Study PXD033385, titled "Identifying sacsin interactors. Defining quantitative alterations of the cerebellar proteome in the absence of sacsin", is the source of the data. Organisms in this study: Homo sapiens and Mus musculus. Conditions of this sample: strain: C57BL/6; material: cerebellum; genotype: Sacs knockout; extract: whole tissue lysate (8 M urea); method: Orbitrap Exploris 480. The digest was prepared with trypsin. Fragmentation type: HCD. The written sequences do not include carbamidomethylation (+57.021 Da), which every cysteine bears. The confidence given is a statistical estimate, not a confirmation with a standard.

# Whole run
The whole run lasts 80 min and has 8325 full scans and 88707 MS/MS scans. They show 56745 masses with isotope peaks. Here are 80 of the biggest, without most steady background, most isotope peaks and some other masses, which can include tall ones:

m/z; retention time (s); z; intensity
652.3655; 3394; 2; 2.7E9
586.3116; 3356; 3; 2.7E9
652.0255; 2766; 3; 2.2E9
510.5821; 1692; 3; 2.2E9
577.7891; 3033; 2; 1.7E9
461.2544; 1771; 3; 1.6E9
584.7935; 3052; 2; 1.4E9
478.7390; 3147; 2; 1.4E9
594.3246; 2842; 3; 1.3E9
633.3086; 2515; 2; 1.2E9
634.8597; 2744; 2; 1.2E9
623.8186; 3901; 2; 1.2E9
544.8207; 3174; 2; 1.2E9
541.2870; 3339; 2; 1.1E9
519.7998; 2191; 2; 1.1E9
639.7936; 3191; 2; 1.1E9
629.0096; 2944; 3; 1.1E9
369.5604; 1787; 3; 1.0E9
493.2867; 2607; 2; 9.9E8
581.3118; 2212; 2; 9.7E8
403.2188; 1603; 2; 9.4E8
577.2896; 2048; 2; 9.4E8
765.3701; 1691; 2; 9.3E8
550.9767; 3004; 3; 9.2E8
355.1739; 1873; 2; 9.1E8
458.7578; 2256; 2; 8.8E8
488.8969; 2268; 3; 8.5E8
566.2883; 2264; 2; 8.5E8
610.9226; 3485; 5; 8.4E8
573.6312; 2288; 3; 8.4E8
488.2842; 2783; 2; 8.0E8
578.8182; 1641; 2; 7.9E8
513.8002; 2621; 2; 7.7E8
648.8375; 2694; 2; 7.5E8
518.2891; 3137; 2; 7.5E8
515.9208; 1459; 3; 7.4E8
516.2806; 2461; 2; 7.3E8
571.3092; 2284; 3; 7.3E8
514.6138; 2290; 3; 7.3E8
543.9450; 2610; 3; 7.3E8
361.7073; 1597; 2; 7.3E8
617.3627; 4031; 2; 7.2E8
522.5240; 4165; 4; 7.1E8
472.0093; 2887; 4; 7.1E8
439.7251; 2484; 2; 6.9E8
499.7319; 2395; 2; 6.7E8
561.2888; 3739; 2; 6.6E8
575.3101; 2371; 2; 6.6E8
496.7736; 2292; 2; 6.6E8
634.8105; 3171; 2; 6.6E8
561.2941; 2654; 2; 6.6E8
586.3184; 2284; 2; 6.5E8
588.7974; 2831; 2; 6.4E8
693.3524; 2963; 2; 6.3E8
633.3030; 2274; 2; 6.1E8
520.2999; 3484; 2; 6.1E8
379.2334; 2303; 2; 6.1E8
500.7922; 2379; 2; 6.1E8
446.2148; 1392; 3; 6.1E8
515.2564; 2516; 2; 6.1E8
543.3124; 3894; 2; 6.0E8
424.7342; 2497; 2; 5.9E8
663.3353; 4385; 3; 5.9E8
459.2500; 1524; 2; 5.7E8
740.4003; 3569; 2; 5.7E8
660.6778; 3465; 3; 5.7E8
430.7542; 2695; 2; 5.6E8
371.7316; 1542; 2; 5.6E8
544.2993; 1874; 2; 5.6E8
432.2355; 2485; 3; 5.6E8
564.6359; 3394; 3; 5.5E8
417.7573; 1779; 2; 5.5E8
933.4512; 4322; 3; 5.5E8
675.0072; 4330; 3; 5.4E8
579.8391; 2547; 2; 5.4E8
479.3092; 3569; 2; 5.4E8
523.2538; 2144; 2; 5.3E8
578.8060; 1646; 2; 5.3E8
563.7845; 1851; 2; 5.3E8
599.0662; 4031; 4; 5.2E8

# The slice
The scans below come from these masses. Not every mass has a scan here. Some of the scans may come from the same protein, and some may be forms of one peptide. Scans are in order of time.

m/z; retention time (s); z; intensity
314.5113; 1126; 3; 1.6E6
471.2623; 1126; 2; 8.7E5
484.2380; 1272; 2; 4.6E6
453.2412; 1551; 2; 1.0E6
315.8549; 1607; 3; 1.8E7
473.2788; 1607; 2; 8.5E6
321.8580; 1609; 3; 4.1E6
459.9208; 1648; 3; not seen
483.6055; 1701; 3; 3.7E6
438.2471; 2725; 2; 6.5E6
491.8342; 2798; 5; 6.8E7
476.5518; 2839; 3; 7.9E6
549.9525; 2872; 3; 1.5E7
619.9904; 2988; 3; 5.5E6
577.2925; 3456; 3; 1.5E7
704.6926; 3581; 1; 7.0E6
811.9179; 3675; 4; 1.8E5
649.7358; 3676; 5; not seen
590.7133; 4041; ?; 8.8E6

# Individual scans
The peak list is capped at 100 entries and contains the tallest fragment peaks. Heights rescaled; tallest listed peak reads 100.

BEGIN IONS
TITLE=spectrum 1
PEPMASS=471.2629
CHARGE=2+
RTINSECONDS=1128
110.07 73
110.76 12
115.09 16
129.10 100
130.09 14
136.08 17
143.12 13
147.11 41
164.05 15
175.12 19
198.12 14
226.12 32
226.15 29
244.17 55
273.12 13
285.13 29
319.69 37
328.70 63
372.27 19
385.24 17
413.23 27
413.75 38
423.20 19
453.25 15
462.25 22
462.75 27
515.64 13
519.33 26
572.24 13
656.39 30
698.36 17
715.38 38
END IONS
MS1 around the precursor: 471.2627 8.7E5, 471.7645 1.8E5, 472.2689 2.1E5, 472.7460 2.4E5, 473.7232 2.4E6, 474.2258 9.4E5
Leading candidate: DGIHFKPK (0.99)
From: Neural cell adhesion molecule L1 (L1cam, P11627)
Interpreted peaks: 110.07 [Imm-H]; 129.10 [y1-H2O]; 130.09 [y1-NH3]; 147.11 [y1]; 226.15 [y2-H2O]; 244.17 [y2]; 285.13 [internal HF]; 328.70 [y5 2+]; 372.27 [y3]; 385.24 [y6 2+]; 413.23 [internal HFK]; 413.75 [y7 2+]; 423.20 [b4]; 462.75 [p-NH3 2+]; 519.33 [y4]; 656.39 [y5]; 698.36 [b6]

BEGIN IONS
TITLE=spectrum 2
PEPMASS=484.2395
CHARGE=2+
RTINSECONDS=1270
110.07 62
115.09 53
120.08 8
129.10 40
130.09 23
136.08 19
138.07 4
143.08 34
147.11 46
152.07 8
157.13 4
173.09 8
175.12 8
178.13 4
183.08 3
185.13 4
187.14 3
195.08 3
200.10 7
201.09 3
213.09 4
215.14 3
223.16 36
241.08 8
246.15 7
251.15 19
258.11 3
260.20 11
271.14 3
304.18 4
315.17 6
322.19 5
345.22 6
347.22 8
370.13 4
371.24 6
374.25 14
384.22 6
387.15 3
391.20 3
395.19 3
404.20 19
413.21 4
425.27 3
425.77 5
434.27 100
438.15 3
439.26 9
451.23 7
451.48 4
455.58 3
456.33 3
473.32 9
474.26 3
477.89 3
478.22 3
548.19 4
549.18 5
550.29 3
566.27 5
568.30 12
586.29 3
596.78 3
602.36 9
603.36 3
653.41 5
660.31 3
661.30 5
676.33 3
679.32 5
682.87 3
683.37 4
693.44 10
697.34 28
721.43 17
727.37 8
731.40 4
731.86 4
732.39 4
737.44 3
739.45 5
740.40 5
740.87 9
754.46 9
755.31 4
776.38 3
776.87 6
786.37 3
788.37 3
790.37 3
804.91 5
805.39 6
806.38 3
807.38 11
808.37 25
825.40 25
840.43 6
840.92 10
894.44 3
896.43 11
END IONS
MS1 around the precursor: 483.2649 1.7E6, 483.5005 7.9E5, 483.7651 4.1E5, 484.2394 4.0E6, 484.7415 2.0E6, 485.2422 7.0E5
Leading candidate: none found

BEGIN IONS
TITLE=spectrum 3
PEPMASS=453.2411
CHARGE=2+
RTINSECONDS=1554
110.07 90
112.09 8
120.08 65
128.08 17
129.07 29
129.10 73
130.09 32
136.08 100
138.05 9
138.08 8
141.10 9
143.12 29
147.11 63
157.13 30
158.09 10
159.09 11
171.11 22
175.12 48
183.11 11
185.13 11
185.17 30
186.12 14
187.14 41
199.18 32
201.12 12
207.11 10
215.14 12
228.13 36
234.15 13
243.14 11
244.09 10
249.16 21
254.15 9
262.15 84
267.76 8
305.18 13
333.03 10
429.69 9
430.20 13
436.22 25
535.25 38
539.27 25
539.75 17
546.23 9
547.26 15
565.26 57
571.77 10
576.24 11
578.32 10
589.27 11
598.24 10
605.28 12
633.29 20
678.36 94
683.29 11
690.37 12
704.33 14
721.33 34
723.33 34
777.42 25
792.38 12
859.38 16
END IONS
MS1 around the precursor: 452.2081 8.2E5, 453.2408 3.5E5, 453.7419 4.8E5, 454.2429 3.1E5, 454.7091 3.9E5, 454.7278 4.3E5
Leading candidate: GAVIEMASK (0.99)
From: Rho GTPase-activating protein 12 (Arhgap12, Q8C0D4)
Interpreted peaks: 129.07 [b2]; 129.10 [y1-H2O]; 130.09 [y1-NH3]; 147.11 [y1]; 228.13 [b3]; 234.15 [y2]; 305.18 [y3]; 436.22 [y4]; 547.26 [y5-H2O]; 565.26 [y5]; 678.36 [y6]; 777.42 [y7]

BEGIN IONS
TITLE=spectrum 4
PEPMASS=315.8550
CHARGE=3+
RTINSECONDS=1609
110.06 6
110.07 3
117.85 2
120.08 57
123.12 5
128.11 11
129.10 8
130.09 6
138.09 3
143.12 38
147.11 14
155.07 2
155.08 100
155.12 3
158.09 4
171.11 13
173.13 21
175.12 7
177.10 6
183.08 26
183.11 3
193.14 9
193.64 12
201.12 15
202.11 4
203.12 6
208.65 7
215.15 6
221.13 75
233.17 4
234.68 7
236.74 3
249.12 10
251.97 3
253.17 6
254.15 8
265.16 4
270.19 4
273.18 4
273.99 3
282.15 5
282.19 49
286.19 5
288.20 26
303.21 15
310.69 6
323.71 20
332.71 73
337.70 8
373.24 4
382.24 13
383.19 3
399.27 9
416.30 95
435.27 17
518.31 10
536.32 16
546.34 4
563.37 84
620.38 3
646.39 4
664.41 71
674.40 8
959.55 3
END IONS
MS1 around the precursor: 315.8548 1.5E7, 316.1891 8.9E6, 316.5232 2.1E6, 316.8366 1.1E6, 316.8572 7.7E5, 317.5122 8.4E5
Leading candidate: [-18.0106]-EAVTFLRK (0.75)
From: Dihydrolipoyllysine-residue succinyltransferase component of 2-oxoglutarate dehydrogenase complex, mitochondrial (Dlst, Q9D2G2), if the peptide is right
Interpreted peaks: 120.08 [Imm-F]; 129.10 [y1-H2O]; 130.09 [y1-NH3]; 143.12 [internal AV-CO]; 147.11 [y1]; 155.08 [a2]; 171.11 [internal AV]; 173.13 [internal VT-CO]; 183.08 [b2]; 183.11 [internal VT-H2O]; 201.12 [internal VT]; 208.65 [y3 2+]; 221.13 [internal TF-CO]; 249.12 [internal TF]; 254.15 [a3]; 270.19 [internal LR]; 282.15 [b3]; 282.19 [y4 2+]; 286.19 [y2-NH3]; 303.21 [y2]; 323.71 [y5-H2O 2+]; 332.71 [y5 2+]; 373.24 [y6-H2O 2+]; 382.24 [y6 2+]; 383.19 [b4]; 399.27 [y3-NH3]; 416.30 [y3]; 518.31 [internal TFLR]; 546.34 [y4-NH3]; 563.37 [y4]; 664.41 [y5]

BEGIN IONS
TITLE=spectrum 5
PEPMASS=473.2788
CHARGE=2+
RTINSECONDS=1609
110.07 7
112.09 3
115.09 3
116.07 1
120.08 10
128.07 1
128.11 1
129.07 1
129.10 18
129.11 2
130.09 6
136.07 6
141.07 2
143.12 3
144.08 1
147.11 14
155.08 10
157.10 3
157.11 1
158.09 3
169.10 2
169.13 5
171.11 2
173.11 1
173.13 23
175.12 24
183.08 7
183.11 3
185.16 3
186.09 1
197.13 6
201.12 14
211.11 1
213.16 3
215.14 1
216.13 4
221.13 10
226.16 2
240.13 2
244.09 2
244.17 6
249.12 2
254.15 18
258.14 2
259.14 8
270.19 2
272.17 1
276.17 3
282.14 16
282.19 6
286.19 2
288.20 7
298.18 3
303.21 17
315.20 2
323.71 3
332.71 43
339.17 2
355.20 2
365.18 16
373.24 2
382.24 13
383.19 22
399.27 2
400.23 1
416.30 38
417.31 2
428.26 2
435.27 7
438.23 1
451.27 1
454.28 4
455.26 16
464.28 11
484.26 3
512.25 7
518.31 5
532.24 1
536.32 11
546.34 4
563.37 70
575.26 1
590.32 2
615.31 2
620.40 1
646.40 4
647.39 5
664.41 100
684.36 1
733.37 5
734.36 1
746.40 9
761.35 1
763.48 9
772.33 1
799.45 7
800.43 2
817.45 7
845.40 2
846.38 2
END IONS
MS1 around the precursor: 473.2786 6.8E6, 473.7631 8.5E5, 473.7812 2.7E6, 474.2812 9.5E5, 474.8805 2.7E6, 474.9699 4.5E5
Leading candidate: [-18.0106]-EAVTFLRK (0.75)
From: Dihydrolipoyllysine-residue succinyltransferase component of 2-oxoglutarate dehydrogenase complex, mitochondrial (Dlst, Q9D2G2), if the peptide is right
Interpreted peaks: 112.09 [Imm-R-NH3]; 120.08 [Imm-F]; 129.10 [y1-H2O]; 129.11 [Imm-R]; 130.09 [y1-NH3]; 143.12 [internal AV-CO]; 147.11 [y1]; 155.08 [a2]; 171.11 [internal AV]; 173.13 [internal VT-CO]; 183.08 [b2]; 183.11 [internal VT-H2O]; 201.12 [internal VT]; 221.13 [internal TF-CO]; 249.12 [internal TF]; 254.15 [a3]; 270.19 [internal LR]; 282.14 [b3]; 282.19 [y4 2+]; 286.19 [y2-NH3]; 303.21 [y2]; 323.71 [y5-H2O 2+]; 332.71 [y5 2+]; 365.18 [b4-H2O]; 373.24 [y6-H2O 2+]; 382.24 [y6 2+]; 383.19 [b4]; 399.27 [y3-NH3]; 416.30 [y3]; 464.28 [p-H2O 2+]; 512.25 [b5-H2O]; 518.31 [internal TFLR]; 546.34 [y4-NH3]; 563.37 [y4]; 646.40 [y5-H2O]; 647.39 [y5-NH3]; 664.41 [y5]; 763.48 [y6]; 799.45 [b7]

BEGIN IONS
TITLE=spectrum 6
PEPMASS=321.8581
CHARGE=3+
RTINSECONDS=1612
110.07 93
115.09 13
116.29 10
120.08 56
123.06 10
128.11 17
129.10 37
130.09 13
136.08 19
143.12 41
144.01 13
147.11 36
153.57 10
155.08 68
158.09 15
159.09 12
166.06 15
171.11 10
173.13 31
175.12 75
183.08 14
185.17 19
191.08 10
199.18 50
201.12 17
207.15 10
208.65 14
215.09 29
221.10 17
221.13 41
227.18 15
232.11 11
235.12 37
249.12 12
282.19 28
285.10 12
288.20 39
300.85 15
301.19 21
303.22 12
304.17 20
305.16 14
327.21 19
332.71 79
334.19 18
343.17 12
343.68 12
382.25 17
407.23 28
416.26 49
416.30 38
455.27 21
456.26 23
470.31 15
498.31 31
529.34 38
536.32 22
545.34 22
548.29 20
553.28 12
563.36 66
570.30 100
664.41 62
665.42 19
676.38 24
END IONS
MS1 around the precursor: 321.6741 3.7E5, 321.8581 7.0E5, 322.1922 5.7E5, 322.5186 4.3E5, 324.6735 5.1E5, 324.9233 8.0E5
Leading candidate: EAVTFLRK (0.99)
From: Dihydrolipoyllysine-residue succinyltransferase component of 2-oxoglutarate dehydrogenase complex, mitochondrial (Dlst, Q9D2G2)
Interpreted peaks: 120.08 [Imm-F]; 129.10 [y1-H2O]; 130.09 [y1-NH3]; 147.11 [y1]; 183.08 [b2-H2O]; 208.65 [y3 2+]; 282.19 [y4 2+]; 303.22 [y2]; 332.71 [y5 2+]; 382.25 [y6 2+]; 416.30 [y3]; 563.36 [y4]; 664.41 [y5]

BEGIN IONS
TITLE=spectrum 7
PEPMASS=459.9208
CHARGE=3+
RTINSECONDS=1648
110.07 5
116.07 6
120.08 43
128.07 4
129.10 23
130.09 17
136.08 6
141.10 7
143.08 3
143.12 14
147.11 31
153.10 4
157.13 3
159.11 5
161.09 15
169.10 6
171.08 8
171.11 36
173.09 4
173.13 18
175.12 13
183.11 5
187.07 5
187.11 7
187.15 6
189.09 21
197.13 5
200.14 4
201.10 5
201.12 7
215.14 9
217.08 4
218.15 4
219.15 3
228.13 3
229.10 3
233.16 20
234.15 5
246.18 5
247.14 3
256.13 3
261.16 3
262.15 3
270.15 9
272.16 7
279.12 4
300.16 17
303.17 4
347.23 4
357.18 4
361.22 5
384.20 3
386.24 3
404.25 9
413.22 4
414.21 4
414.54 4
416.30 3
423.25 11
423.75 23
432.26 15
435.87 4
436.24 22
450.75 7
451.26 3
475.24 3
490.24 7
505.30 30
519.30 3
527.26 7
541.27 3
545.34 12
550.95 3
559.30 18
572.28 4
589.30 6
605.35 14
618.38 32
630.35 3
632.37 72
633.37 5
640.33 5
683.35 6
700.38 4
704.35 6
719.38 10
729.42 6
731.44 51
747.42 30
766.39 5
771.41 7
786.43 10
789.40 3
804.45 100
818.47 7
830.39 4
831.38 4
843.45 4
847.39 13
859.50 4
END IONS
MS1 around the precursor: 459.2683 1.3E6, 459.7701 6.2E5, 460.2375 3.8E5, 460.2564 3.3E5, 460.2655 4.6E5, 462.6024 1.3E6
Leading candidate: FIGGSGQVSERIK (0.99)
From: Amine oxidase [flavin-containing] B (Maob, Q8BW75)
Interpreted peaks: 120.08 [Imm-F]; 129.10 [y1-H2O]; 130.09 [y1-NH3]; 147.11 [y1]; 200.14 [y3-NH3 2+]; 228.13 [internal IGG]; 233.16 [a2]; 261.16 [b2]; 416.30 [y3]; 545.34 [y4]; 559.30 [y11 2+]; 632.37 [y5]; 731.44 [y6]; 859.50 [y7]

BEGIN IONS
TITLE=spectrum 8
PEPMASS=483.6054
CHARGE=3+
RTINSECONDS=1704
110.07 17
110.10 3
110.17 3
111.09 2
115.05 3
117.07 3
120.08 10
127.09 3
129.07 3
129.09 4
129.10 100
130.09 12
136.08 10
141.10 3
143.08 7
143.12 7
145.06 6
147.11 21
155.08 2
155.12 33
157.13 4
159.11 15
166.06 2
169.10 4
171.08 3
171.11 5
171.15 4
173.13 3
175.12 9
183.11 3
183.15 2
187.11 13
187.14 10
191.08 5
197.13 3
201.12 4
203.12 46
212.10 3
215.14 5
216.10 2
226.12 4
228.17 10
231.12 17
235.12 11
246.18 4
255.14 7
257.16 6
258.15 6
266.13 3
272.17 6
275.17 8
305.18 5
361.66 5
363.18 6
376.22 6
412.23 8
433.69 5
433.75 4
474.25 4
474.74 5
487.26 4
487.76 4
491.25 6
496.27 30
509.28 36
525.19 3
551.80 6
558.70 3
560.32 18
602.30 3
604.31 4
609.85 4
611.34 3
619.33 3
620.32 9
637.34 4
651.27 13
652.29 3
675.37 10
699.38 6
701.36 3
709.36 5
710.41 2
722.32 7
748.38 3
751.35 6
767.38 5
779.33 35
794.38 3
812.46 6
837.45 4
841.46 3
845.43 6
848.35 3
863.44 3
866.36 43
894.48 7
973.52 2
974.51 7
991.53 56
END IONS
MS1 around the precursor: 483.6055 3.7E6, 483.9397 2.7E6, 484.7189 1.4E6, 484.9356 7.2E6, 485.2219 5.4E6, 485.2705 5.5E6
Leading candidate: VMVKPGSIQPHQK (0.99)
From: Elongation factor Tu, mitochondrial (Tufm, Q8BFR5)
Interpreted peaks: 110.07 [Imm-H]; 129.10 [y1-H2O]; 130.09 [y1-NH3]; 147.11 [y1]; 203.12 [a2]; 231.12 [b2]; 255.14 [y4 2+]; 257.16 [y2-H2O]; 258.15 [y2-NH3]; 275.17 [y2]; 363.18 [internal QPH]; 412.23 [y3]; 487.26 [y9-H2O 2+]; 487.76 [y9-NH3 2+]; 496.27 [y9 2+]; 509.28 [y4]; 551.80 [y10-NH3 2+]; 560.32 [y10 2+]; 609.85 [y11 2+]; 620.32 [y5-NH3]; 637.34 [y5]; 675.37 [y12 2+]; 699.38 [b7]; 812.46 [b8]; 837.45 [y7]; 894.48 [y8]; 973.52 [y9-H2O]; 974.51 [y9-NH3]; 991.53 [y9]

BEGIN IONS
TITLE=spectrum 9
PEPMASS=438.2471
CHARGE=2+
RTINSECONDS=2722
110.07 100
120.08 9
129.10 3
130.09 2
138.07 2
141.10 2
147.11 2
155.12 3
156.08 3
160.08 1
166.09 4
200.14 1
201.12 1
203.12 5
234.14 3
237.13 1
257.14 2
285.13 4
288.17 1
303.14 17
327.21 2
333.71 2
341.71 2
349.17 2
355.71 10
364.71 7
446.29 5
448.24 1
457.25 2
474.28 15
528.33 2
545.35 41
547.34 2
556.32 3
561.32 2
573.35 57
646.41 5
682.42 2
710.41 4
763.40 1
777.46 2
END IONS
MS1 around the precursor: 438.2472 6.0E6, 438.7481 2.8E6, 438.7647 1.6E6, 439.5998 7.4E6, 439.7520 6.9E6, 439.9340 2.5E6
Leading candidate: RGLFVHF (0.98)
From: Amine oxidase [flavin-containing] B (Maob, Q8BW75)
Interpreted peaks: 110.07 [Imm-H]; 120.08 [Imm-F]; 166.09 [y1]; 237.13 [internal VH]; 285.13 [y2-H2O]; 303.14 [y2]; 327.21 [b3]; 355.71 [b6 2+]; 446.29 [a4]; 457.25 [b4-NH3]; 474.28 [b4]; 545.35 [a5]; 556.32 [b5-NH3]; 573.35 [b5]; 682.42 [a6]; 710.41 [b6]

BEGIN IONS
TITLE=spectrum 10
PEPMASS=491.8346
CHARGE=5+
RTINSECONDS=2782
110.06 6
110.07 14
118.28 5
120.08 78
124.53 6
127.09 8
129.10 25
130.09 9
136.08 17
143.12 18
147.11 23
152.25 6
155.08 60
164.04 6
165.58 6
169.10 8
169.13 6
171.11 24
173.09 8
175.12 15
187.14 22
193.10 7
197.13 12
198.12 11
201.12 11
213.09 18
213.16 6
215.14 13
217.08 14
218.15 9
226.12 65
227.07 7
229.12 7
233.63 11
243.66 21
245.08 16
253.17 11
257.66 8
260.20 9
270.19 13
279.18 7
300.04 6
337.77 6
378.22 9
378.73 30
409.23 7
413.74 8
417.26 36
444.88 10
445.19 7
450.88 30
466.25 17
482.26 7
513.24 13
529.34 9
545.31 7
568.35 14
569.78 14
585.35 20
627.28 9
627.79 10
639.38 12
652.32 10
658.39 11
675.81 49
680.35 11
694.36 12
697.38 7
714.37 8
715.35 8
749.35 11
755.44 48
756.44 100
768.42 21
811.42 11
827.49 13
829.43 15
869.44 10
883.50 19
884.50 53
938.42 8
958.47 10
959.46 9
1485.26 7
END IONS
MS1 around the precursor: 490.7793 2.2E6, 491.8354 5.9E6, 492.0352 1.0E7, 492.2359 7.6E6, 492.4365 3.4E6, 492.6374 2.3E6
Leading candidate: LRFPAEDEFPDLSSHNNHMAK (0.80); alternatively LRFPAEDEFPDLSAHNNHM[+15.9949]AK (0.05)
From: Creatine kinase B-type (Ckb, Q04447), if the peptide is right
Interpreted peaks (top candidate): 110.07 [Imm-H]; 120.08 [Imm-F]; 127.09 [b2-NH3 2+]; 129.10 [y1-H2O]; 130.09 [y1-NH3]; 147.11 [y1]; 201.12 [y2-NH3]; 218.15 [y2]; 253.17 [b2-NH3]; 257.66 [b4 2+]; 270.19 [b2]; 417.26 [b3]; 450.88 [y12 3+]; 513.24 [y9 2+]; 569.78 [y10 2+]; 585.35 [b5]; 627.28 [y11 2+]; 627.79 [y11 2+ isotope]; 675.81 [y12 2+]; 697.38 [b6-NH3]; 749.35 [y13 2+]; 811.42 [b7-H2O]; 829.43 [b7]; 938.42 [y8]; 958.47 [b8]

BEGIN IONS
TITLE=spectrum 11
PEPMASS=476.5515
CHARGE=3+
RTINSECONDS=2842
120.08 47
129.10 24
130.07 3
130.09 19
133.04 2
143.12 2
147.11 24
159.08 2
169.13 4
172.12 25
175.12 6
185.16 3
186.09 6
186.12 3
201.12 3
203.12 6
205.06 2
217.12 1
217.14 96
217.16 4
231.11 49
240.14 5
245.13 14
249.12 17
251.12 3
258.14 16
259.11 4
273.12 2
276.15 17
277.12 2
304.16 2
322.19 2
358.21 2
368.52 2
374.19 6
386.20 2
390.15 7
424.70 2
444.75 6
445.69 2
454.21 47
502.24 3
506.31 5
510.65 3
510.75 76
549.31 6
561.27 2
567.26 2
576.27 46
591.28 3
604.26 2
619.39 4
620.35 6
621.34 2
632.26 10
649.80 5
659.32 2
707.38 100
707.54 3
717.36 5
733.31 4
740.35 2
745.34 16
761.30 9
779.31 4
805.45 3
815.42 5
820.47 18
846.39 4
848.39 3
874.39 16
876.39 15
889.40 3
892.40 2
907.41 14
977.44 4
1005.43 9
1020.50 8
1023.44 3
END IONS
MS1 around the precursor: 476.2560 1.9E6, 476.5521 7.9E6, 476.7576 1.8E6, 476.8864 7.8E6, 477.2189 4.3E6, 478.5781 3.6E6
Leading candidate: EFMLCRWEEK (0.99)
From: NADH dehydrogenase [ubiquinone] 1 alpha subcomplex subunit 8 (Ndufa8, Q9DCJ5)
Interpreted peaks: 120.08 [Imm-F]; 129.10 [y1-H2O]; 130.07 [y2-NH3 2+]; 130.09 [y1-NH3]; 133.04 [Imm-C(cam)]; 147.11 [y1]; 217.14 [internal ML-CO]; 245.13 [internal ML]; 249.12 [a2]; 258.14 [y2-H2O]; 259.11 [b2-H2O]; 276.15 [y2]; 277.12 [b2]; 374.19 [y5 2+]; 390.15 [b3-H2O]; 445.69 [y6-NH3 2+]; 454.21 [y6 2+]; 502.24 [y7-NH3 2+]; 510.75 [y7 2+]; 567.26 [y8-H2O 2+]; 576.27 [y8 2+]; 632.26 [internal CRWE]; 649.80 [y9 2+]; 889.40 [y6-H2O]; 907.41 [y6]; 1005.43 [b7-H2O]; 1020.50 [y7]; 1023.44 [b7]

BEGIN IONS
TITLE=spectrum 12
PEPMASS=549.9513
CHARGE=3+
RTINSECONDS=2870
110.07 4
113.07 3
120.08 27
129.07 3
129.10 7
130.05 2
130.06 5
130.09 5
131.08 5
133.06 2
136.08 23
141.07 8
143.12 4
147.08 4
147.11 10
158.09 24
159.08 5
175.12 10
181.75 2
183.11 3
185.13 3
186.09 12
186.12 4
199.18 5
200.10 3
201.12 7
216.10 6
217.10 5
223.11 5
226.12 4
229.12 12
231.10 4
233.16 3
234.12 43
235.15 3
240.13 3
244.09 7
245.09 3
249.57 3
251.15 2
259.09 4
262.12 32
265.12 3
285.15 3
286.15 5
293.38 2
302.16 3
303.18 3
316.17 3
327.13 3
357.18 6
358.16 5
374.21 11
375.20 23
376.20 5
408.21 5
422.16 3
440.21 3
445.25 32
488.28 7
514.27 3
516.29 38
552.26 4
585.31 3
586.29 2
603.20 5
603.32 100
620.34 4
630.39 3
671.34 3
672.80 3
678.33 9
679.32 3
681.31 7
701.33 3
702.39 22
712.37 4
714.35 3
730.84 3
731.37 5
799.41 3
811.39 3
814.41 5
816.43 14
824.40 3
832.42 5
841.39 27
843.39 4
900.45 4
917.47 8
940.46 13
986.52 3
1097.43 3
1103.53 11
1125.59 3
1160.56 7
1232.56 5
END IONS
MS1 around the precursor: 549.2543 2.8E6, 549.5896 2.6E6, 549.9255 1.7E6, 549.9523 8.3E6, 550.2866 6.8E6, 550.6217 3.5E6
Leading candidate: NFILDQTNVSAAAQR (0.99)
From: Heterogeneous nuclear ribonucleoprotein U (Hnrnpu, Q8VEK3)
Interpreted peaks: 120.08 [Imm-F]; 131.08 [internal SA-CO]; 141.07 [internal SA-H2O]; 158.09 [y1-NH3]; 159.08 [internal SA]; 175.12 [y1]; 200.10 [internal AQ]; 201.12 [internal LD-CO]; 216.10 [internal TN]; 229.12 [internal LD]; 234.12 [a2]; 244.09 [internal DQ]; 245.09 [b2-NH3]; 262.12 [b2]; 286.15 [y2-NH3]; 302.16 [y6 2+]; 303.18 [y2]; 357.18 [y3-NH3]; 374.21 [y3]; 375.20 [b3]; 445.25 [y4]; 488.28 [b4]; 514.27 [y10-H2O 2+]; 516.29 [y5]; 585.31 [b5-H2O]; 586.29 [b5-NH3]; 603.32 [b5]; 702.39 [y7]; 714.35 [b6-NH3]; 731.37 [b6]; 799.41 [y8-NH3]; 814.41 [b7-H2O]; 816.43 [y8]; 832.42 [b7]; 900.45 [y9-NH3]; 917.47 [y9]; 1160.56 [y11]
Probable second peptide in the scan: NAVEEYVYEMRDK [z=3] - 147.11 [y1]; 186.09 [b2]; 285.15 [b3]; 678.33 [y5]; 841.39 [y6]; 1232.56 [y9]

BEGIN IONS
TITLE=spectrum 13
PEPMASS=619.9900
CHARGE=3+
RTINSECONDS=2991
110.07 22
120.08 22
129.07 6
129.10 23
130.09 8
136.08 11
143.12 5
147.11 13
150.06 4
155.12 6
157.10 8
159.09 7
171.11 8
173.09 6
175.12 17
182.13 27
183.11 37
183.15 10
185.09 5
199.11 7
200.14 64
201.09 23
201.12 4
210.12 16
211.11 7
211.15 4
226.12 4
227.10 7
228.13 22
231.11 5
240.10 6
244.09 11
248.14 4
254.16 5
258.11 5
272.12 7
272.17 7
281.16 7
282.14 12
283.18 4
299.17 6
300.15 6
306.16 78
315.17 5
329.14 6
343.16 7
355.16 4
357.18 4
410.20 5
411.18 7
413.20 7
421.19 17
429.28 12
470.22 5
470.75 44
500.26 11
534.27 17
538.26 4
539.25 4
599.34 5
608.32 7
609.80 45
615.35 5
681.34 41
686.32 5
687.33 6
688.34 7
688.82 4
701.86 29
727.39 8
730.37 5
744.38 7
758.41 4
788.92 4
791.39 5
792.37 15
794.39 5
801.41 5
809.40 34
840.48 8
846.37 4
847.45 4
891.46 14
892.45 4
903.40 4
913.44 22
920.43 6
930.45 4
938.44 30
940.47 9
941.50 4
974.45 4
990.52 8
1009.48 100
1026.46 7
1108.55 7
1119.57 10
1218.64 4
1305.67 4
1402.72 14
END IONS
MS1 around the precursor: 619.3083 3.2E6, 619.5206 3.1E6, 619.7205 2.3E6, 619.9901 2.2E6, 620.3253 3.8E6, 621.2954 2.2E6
Leading candidate: VGDAIPSVEVFEGEPGKK (0.99)
From: Peroxiredoxin-5, mitochondrial (Prdx5, P99029)
Interpreted peaks: 120.08 [Imm-F]; 129.10 [a2]; 130.09 [y1-NH3]; 147.11 [y1]; 157.10 [b2]; 272.12 [b3]; 299.17 [y6-H2O 2+]; 315.17 [a4]; 343.16 [b4]; 429.28 [y4]; 615.35 [y6]; 701.86 [y13 2+]; 744.38 [y7]; 758.41 [y14 2+]; 891.46 [y8]; 990.52 [y9]; 1119.57 [y10]; 1218.64 [y11]; 1305.67 [y12]; 1402.72 [y13]

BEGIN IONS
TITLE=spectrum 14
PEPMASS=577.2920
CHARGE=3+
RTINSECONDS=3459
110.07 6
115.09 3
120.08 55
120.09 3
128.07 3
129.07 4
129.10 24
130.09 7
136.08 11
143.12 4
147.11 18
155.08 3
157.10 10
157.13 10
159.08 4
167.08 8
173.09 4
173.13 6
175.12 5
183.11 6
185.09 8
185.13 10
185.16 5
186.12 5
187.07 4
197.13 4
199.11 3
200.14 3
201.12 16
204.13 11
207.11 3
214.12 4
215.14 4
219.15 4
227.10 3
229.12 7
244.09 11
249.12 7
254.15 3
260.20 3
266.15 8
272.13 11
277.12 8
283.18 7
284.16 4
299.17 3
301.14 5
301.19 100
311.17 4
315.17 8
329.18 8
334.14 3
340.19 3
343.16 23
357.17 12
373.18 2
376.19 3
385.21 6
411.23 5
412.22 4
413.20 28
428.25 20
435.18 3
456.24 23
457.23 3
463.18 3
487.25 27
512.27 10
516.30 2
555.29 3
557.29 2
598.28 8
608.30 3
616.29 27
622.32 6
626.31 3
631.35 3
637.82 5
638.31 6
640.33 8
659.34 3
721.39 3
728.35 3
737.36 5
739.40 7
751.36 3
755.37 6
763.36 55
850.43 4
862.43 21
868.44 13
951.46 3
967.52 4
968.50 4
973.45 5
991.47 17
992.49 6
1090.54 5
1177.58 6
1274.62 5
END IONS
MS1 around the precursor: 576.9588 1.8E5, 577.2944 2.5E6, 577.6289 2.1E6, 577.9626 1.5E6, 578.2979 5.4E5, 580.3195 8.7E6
Compared with scan 13, this peptide measures about 128.09 Da lighter. Shared peaks include scan 13's b2, b3, b4 and y1. Shifted by that mass: scan 13's y4 to 301.19 (y3 here), y6 to 487.25 (y5 here), y7 to 616.29 (y6 here), y8 to 763.36 (y7 here), y9 to 862.43 (y8 here).
Leading candidate: VGDAIPSVEVFEGEPGK (0.99)
From: Peroxiredoxin-5, mitochondrial (Prdx5, P99029)
Interpreted peaks: 120.08 [Imm-F]; 129.10 [a2]; 130.09 [y1-NH3]; 147.11 [y1]; 155.08 [internal PG]; 157.10 [b2]; 157.13 [internal AI-CO]; 159.08 [internal DA-CO]; 167.08 [internal PS-H2O]; 185.09 [internal PS]; 185.13 [internal AI]; 186.12 [y2-H2O]; 187.07 [internal DA]; 199.11 [internal EP-CO]; 201.12 [internal VE-CO]; 204.13 [y2]; 227.10 [internal EP]; 229.12 [internal VE]; 244.09 [internal GDA]; 249.12 [internal FE-CO]; 272.13 [b3]; 277.12 [internal FE]; 283.18 [y3-H2O]; 284.16 [y3-NH3]; 301.19 [y3]; 315.17 [a4]; 334.14 [internal FEG]; 343.16 [b4]; 357.17 [internal GDAI]; 373.18 [y7-H2O 2+]; 376.19 [internal EVF]; 412.22 [y4-H2O]; 413.20 [y4-NH3]; 428.25 [a5]; 456.24 [b5]; 463.18 [internal FEGE]; 487.25 [y5]; 512.27 [internal PSVEV]; 598.28 [y6-H2O]; 616.29 [y6]; 622.32 [b7-H2O]; 637.82 [y12 2+]; 640.33 [b7]; 659.34 [internal PSVEVF]; 721.39 [b8-H2O]; 739.40 [b8]; 763.36 [y7]; 850.43 [b9-H2O]; 862.43 [y8]; 868.44 [b9]; 967.52 [b10]; 973.45 [y9-H2O]; 991.47 [y9]; 1090.54 [y10]; 1177.58 [y11]; 1274.62 [y12]

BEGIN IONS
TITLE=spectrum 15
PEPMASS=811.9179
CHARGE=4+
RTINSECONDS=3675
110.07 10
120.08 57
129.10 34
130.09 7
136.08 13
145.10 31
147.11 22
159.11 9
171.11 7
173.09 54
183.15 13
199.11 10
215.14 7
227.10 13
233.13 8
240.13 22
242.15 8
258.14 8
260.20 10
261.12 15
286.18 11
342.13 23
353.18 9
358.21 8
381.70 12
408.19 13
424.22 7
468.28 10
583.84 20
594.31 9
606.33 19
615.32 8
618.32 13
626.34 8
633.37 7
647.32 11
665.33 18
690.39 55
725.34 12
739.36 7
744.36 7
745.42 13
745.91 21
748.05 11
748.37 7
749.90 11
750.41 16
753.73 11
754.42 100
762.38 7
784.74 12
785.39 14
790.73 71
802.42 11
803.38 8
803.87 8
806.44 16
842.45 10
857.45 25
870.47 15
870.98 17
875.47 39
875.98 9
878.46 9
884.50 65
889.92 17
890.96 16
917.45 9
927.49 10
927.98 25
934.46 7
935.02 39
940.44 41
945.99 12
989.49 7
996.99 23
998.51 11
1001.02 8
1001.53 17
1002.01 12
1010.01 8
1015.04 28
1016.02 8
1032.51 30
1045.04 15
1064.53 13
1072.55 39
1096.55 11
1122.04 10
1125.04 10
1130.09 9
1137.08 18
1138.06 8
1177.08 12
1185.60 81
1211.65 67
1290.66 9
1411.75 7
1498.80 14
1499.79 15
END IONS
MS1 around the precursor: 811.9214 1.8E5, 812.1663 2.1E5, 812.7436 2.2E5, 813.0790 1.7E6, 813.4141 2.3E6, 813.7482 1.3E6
Leading candidate: EKPYFPIPEDCTFIQNVPLEDRVRGPK (0.99)
From: Heterogeneous nuclear ribonucleoprotein U (Hnrnpu, Q8VEK3)
Interpreted peaks: 120.08 [Imm-F]; 129.10 [y1-H2O]; 130.09 [y1-NH3]; 136.08 [Imm-Y]; 147.11 [y1]; 199.11 [internal PE-CO]; 227.10 [internal PE]; 233.13 [internal PY-CO]; 240.13 [b2-H2O]; 242.15 [internal IQ]; 258.14 [b2]; 261.12 [internal PY]; 342.13 [internal PED]; 358.21 [internal FPI]; 381.70 [b6 2+]; 408.19 [internal PYF]; 583.84 [y10 2+]; 633.37 [y11 2+]; 647.32 [b5-H2O]; 665.33 [b5]; 690.39 [y12 2+]; 745.42 [y13-H2O 2+]; 745.91 [y13-NH3 2+]; 754.42 [y13 2+]; 762.38 [b6]; 790.73 [y20 3+]; 803.87 [b13-H2O 2+]; 857.45 [b7-H2O]; 875.47 [b7]; 875.98 [y15-NH3 2+]; 884.50 [y15 2+]; 935.02 [y16 2+]; 1015.04 [y17 2+]; 1072.55 [y18 2+]; 1137.08 [y19 2+]; 1177.08 [y20-NH3 2+]; 1185.60 [y20 2+]; 1290.66 [y22 2+]
Probable second peptide in the scan: TAIGSFNGALSTVPVHEMGTTVIK [z=3] - 173.09 [b2]; 260.20 [y2]; 286.18 [b3]; 1211.65 [y11]; 1411.75 [y13]; 1498.80 [y14]

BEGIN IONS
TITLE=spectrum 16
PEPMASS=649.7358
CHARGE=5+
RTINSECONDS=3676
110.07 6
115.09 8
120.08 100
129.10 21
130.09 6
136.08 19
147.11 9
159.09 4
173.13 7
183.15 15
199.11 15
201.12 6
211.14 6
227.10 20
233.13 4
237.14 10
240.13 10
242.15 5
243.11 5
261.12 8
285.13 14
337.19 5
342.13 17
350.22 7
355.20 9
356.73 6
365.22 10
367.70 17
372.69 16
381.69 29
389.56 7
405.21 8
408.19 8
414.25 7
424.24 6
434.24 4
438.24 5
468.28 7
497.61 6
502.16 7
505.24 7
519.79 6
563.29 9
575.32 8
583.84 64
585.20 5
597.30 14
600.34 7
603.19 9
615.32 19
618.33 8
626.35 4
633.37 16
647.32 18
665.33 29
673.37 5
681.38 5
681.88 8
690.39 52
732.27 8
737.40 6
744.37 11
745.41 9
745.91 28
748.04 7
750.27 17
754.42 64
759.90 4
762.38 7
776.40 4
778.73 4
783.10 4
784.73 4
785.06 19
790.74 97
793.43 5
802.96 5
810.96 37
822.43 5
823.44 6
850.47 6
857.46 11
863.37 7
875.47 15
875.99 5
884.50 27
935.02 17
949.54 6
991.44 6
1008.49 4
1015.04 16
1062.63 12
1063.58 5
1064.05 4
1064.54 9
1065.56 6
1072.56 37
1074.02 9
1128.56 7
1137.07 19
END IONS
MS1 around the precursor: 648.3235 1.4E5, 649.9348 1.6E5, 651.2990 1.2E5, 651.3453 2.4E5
The same neutral mass as scan 15, in a different charge state and at about the same time. Recurring here: that scan's y12 2+, y13 2+, y15 2+, y16 2+, y17 2+, y18 2+, y19 2+ and y20 3+.
Leading candidate: EKPYFPIPEDCTFIQNVPLEDRVRGPK (0.99)
From: Heterogeneous nuclear ribonucleoprotein U (Hnrnpu, Q8VEK3)
Interpreted peaks: 120.08 [Imm-F]; 129.10 [y1-H2O]; 130.09 [y1-NH3]; 136.08 [Imm-Y]; 147.11 [y1]; 183.15 [internal PI-CO]; 199.11 [internal PE-CO]; 211.14 [internal PI]; 227.10 [internal PE]; 233.13 [internal PY-CO]; 240.13 [b2-H2O]; 242.15 [internal IQ]; 243.11 [internal QN]; 261.12 [internal PY]; 337.19 [b3-H2O]; 342.13 [internal PED]; 355.20 [b3]; 356.73 [y6 2+]; 372.69 [b6-H2O 2+]; 381.69 [b6 2+]; 389.56 [y10 3+]; 408.19 [internal PYF]; 414.25 [y7 2+]; 438.24 [b7 2+]; 502.16 [internal PEDC]; 505.24 [internal PYFP]; 575.32 [y10-NH3 2+]; 583.84 [y10 2+]; 618.33 [internal PYFPI]; 633.37 [y11 2+]; 647.32 [b5-H2O]; 665.33 [b5]; 681.38 [y12-H2O 2+]; 681.88 [y12-NH3 2+]; 690.39 [y12 2+]; 744.37 [b6-H2O]; 745.41 [y13-H2O 2+]; 745.91 [y13-NH3 2+]; 750.27 [internal PEDCTF]; 754.42 [y13 2+]; 762.38 [b6]; 790.74 [y20 3+]; 810.96 [y14 2+]; 857.46 [b7-H2O]; 875.47 [b7]; 875.99 [y15-NH3 2+]; 884.50 [y15 2+]; 935.02 [y16 2+]; 1015.04 [y17 2+]; 1064.05 [y18-NH3 2+]; 1072.56 [y18 2+]; 1128.56 [y19-NH3 2+]; 1137.07 [y19 2+]

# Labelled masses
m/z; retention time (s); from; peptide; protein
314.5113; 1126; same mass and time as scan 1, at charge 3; DGIHFKPK; L1cam
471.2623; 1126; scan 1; DGIHFKPK; L1cam
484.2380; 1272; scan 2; no label; -
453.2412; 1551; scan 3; GAVIEMASK; Arhgap12
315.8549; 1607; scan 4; [-18.0106]-EAVTFLRK (uncertain); Dlst, if the peptide is right
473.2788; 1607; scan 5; [-18.0106]-EAVTFLRK (uncertain); Dlst, if the peptide is right
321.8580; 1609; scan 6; EAVTFLRK; Dlst
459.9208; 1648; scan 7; FIGGSGQVSERIK; Maob
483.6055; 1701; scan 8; VMVKPGSIQPHQK; Tufm
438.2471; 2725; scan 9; RGLFVHF; Maob
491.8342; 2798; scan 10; LRFPAEDEFPDLSSHNNHMAK (uncertain); Ckb, if the peptide is right
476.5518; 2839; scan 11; EFMLCRWEEK; Ndufa8
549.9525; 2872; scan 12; NFILDQTNVSAAAQR; Hnrnpu
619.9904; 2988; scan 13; VGDAIPSVEVFEGEPGKK; Prdx5
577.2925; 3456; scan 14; VGDAIPSVEVFEGEPGK; Prdx5
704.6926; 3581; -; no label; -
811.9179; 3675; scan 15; EKPYFPIPEDCTFIQNVPLEDRVRGPK; Hnrnpu
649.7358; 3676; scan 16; EKPYFPIPEDCTFIQNVPLEDRVRGPK; Hnrnpu
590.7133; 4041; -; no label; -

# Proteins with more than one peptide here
- Scans 7 and 9: 2 peptides of Amine oxidase [flavin-containing] B (Maob, Q8BW75). These scans cover residues 210-222 and 514-520 of its 520 residues.
- Scans 12, 15 and 16: 2 peptides of Heterogeneous nuclear ribonucleoprotein U (Hnrnpu, Q8VEK3). These scans cover residues 439-465 and 552-566 of its 800 residues.
- Scans 13 and 14: 2 peptides of Peroxiredoxin-5, mitochondrial (Prdx5, P99029). These scans cover residues 54-71 of its 210 residues.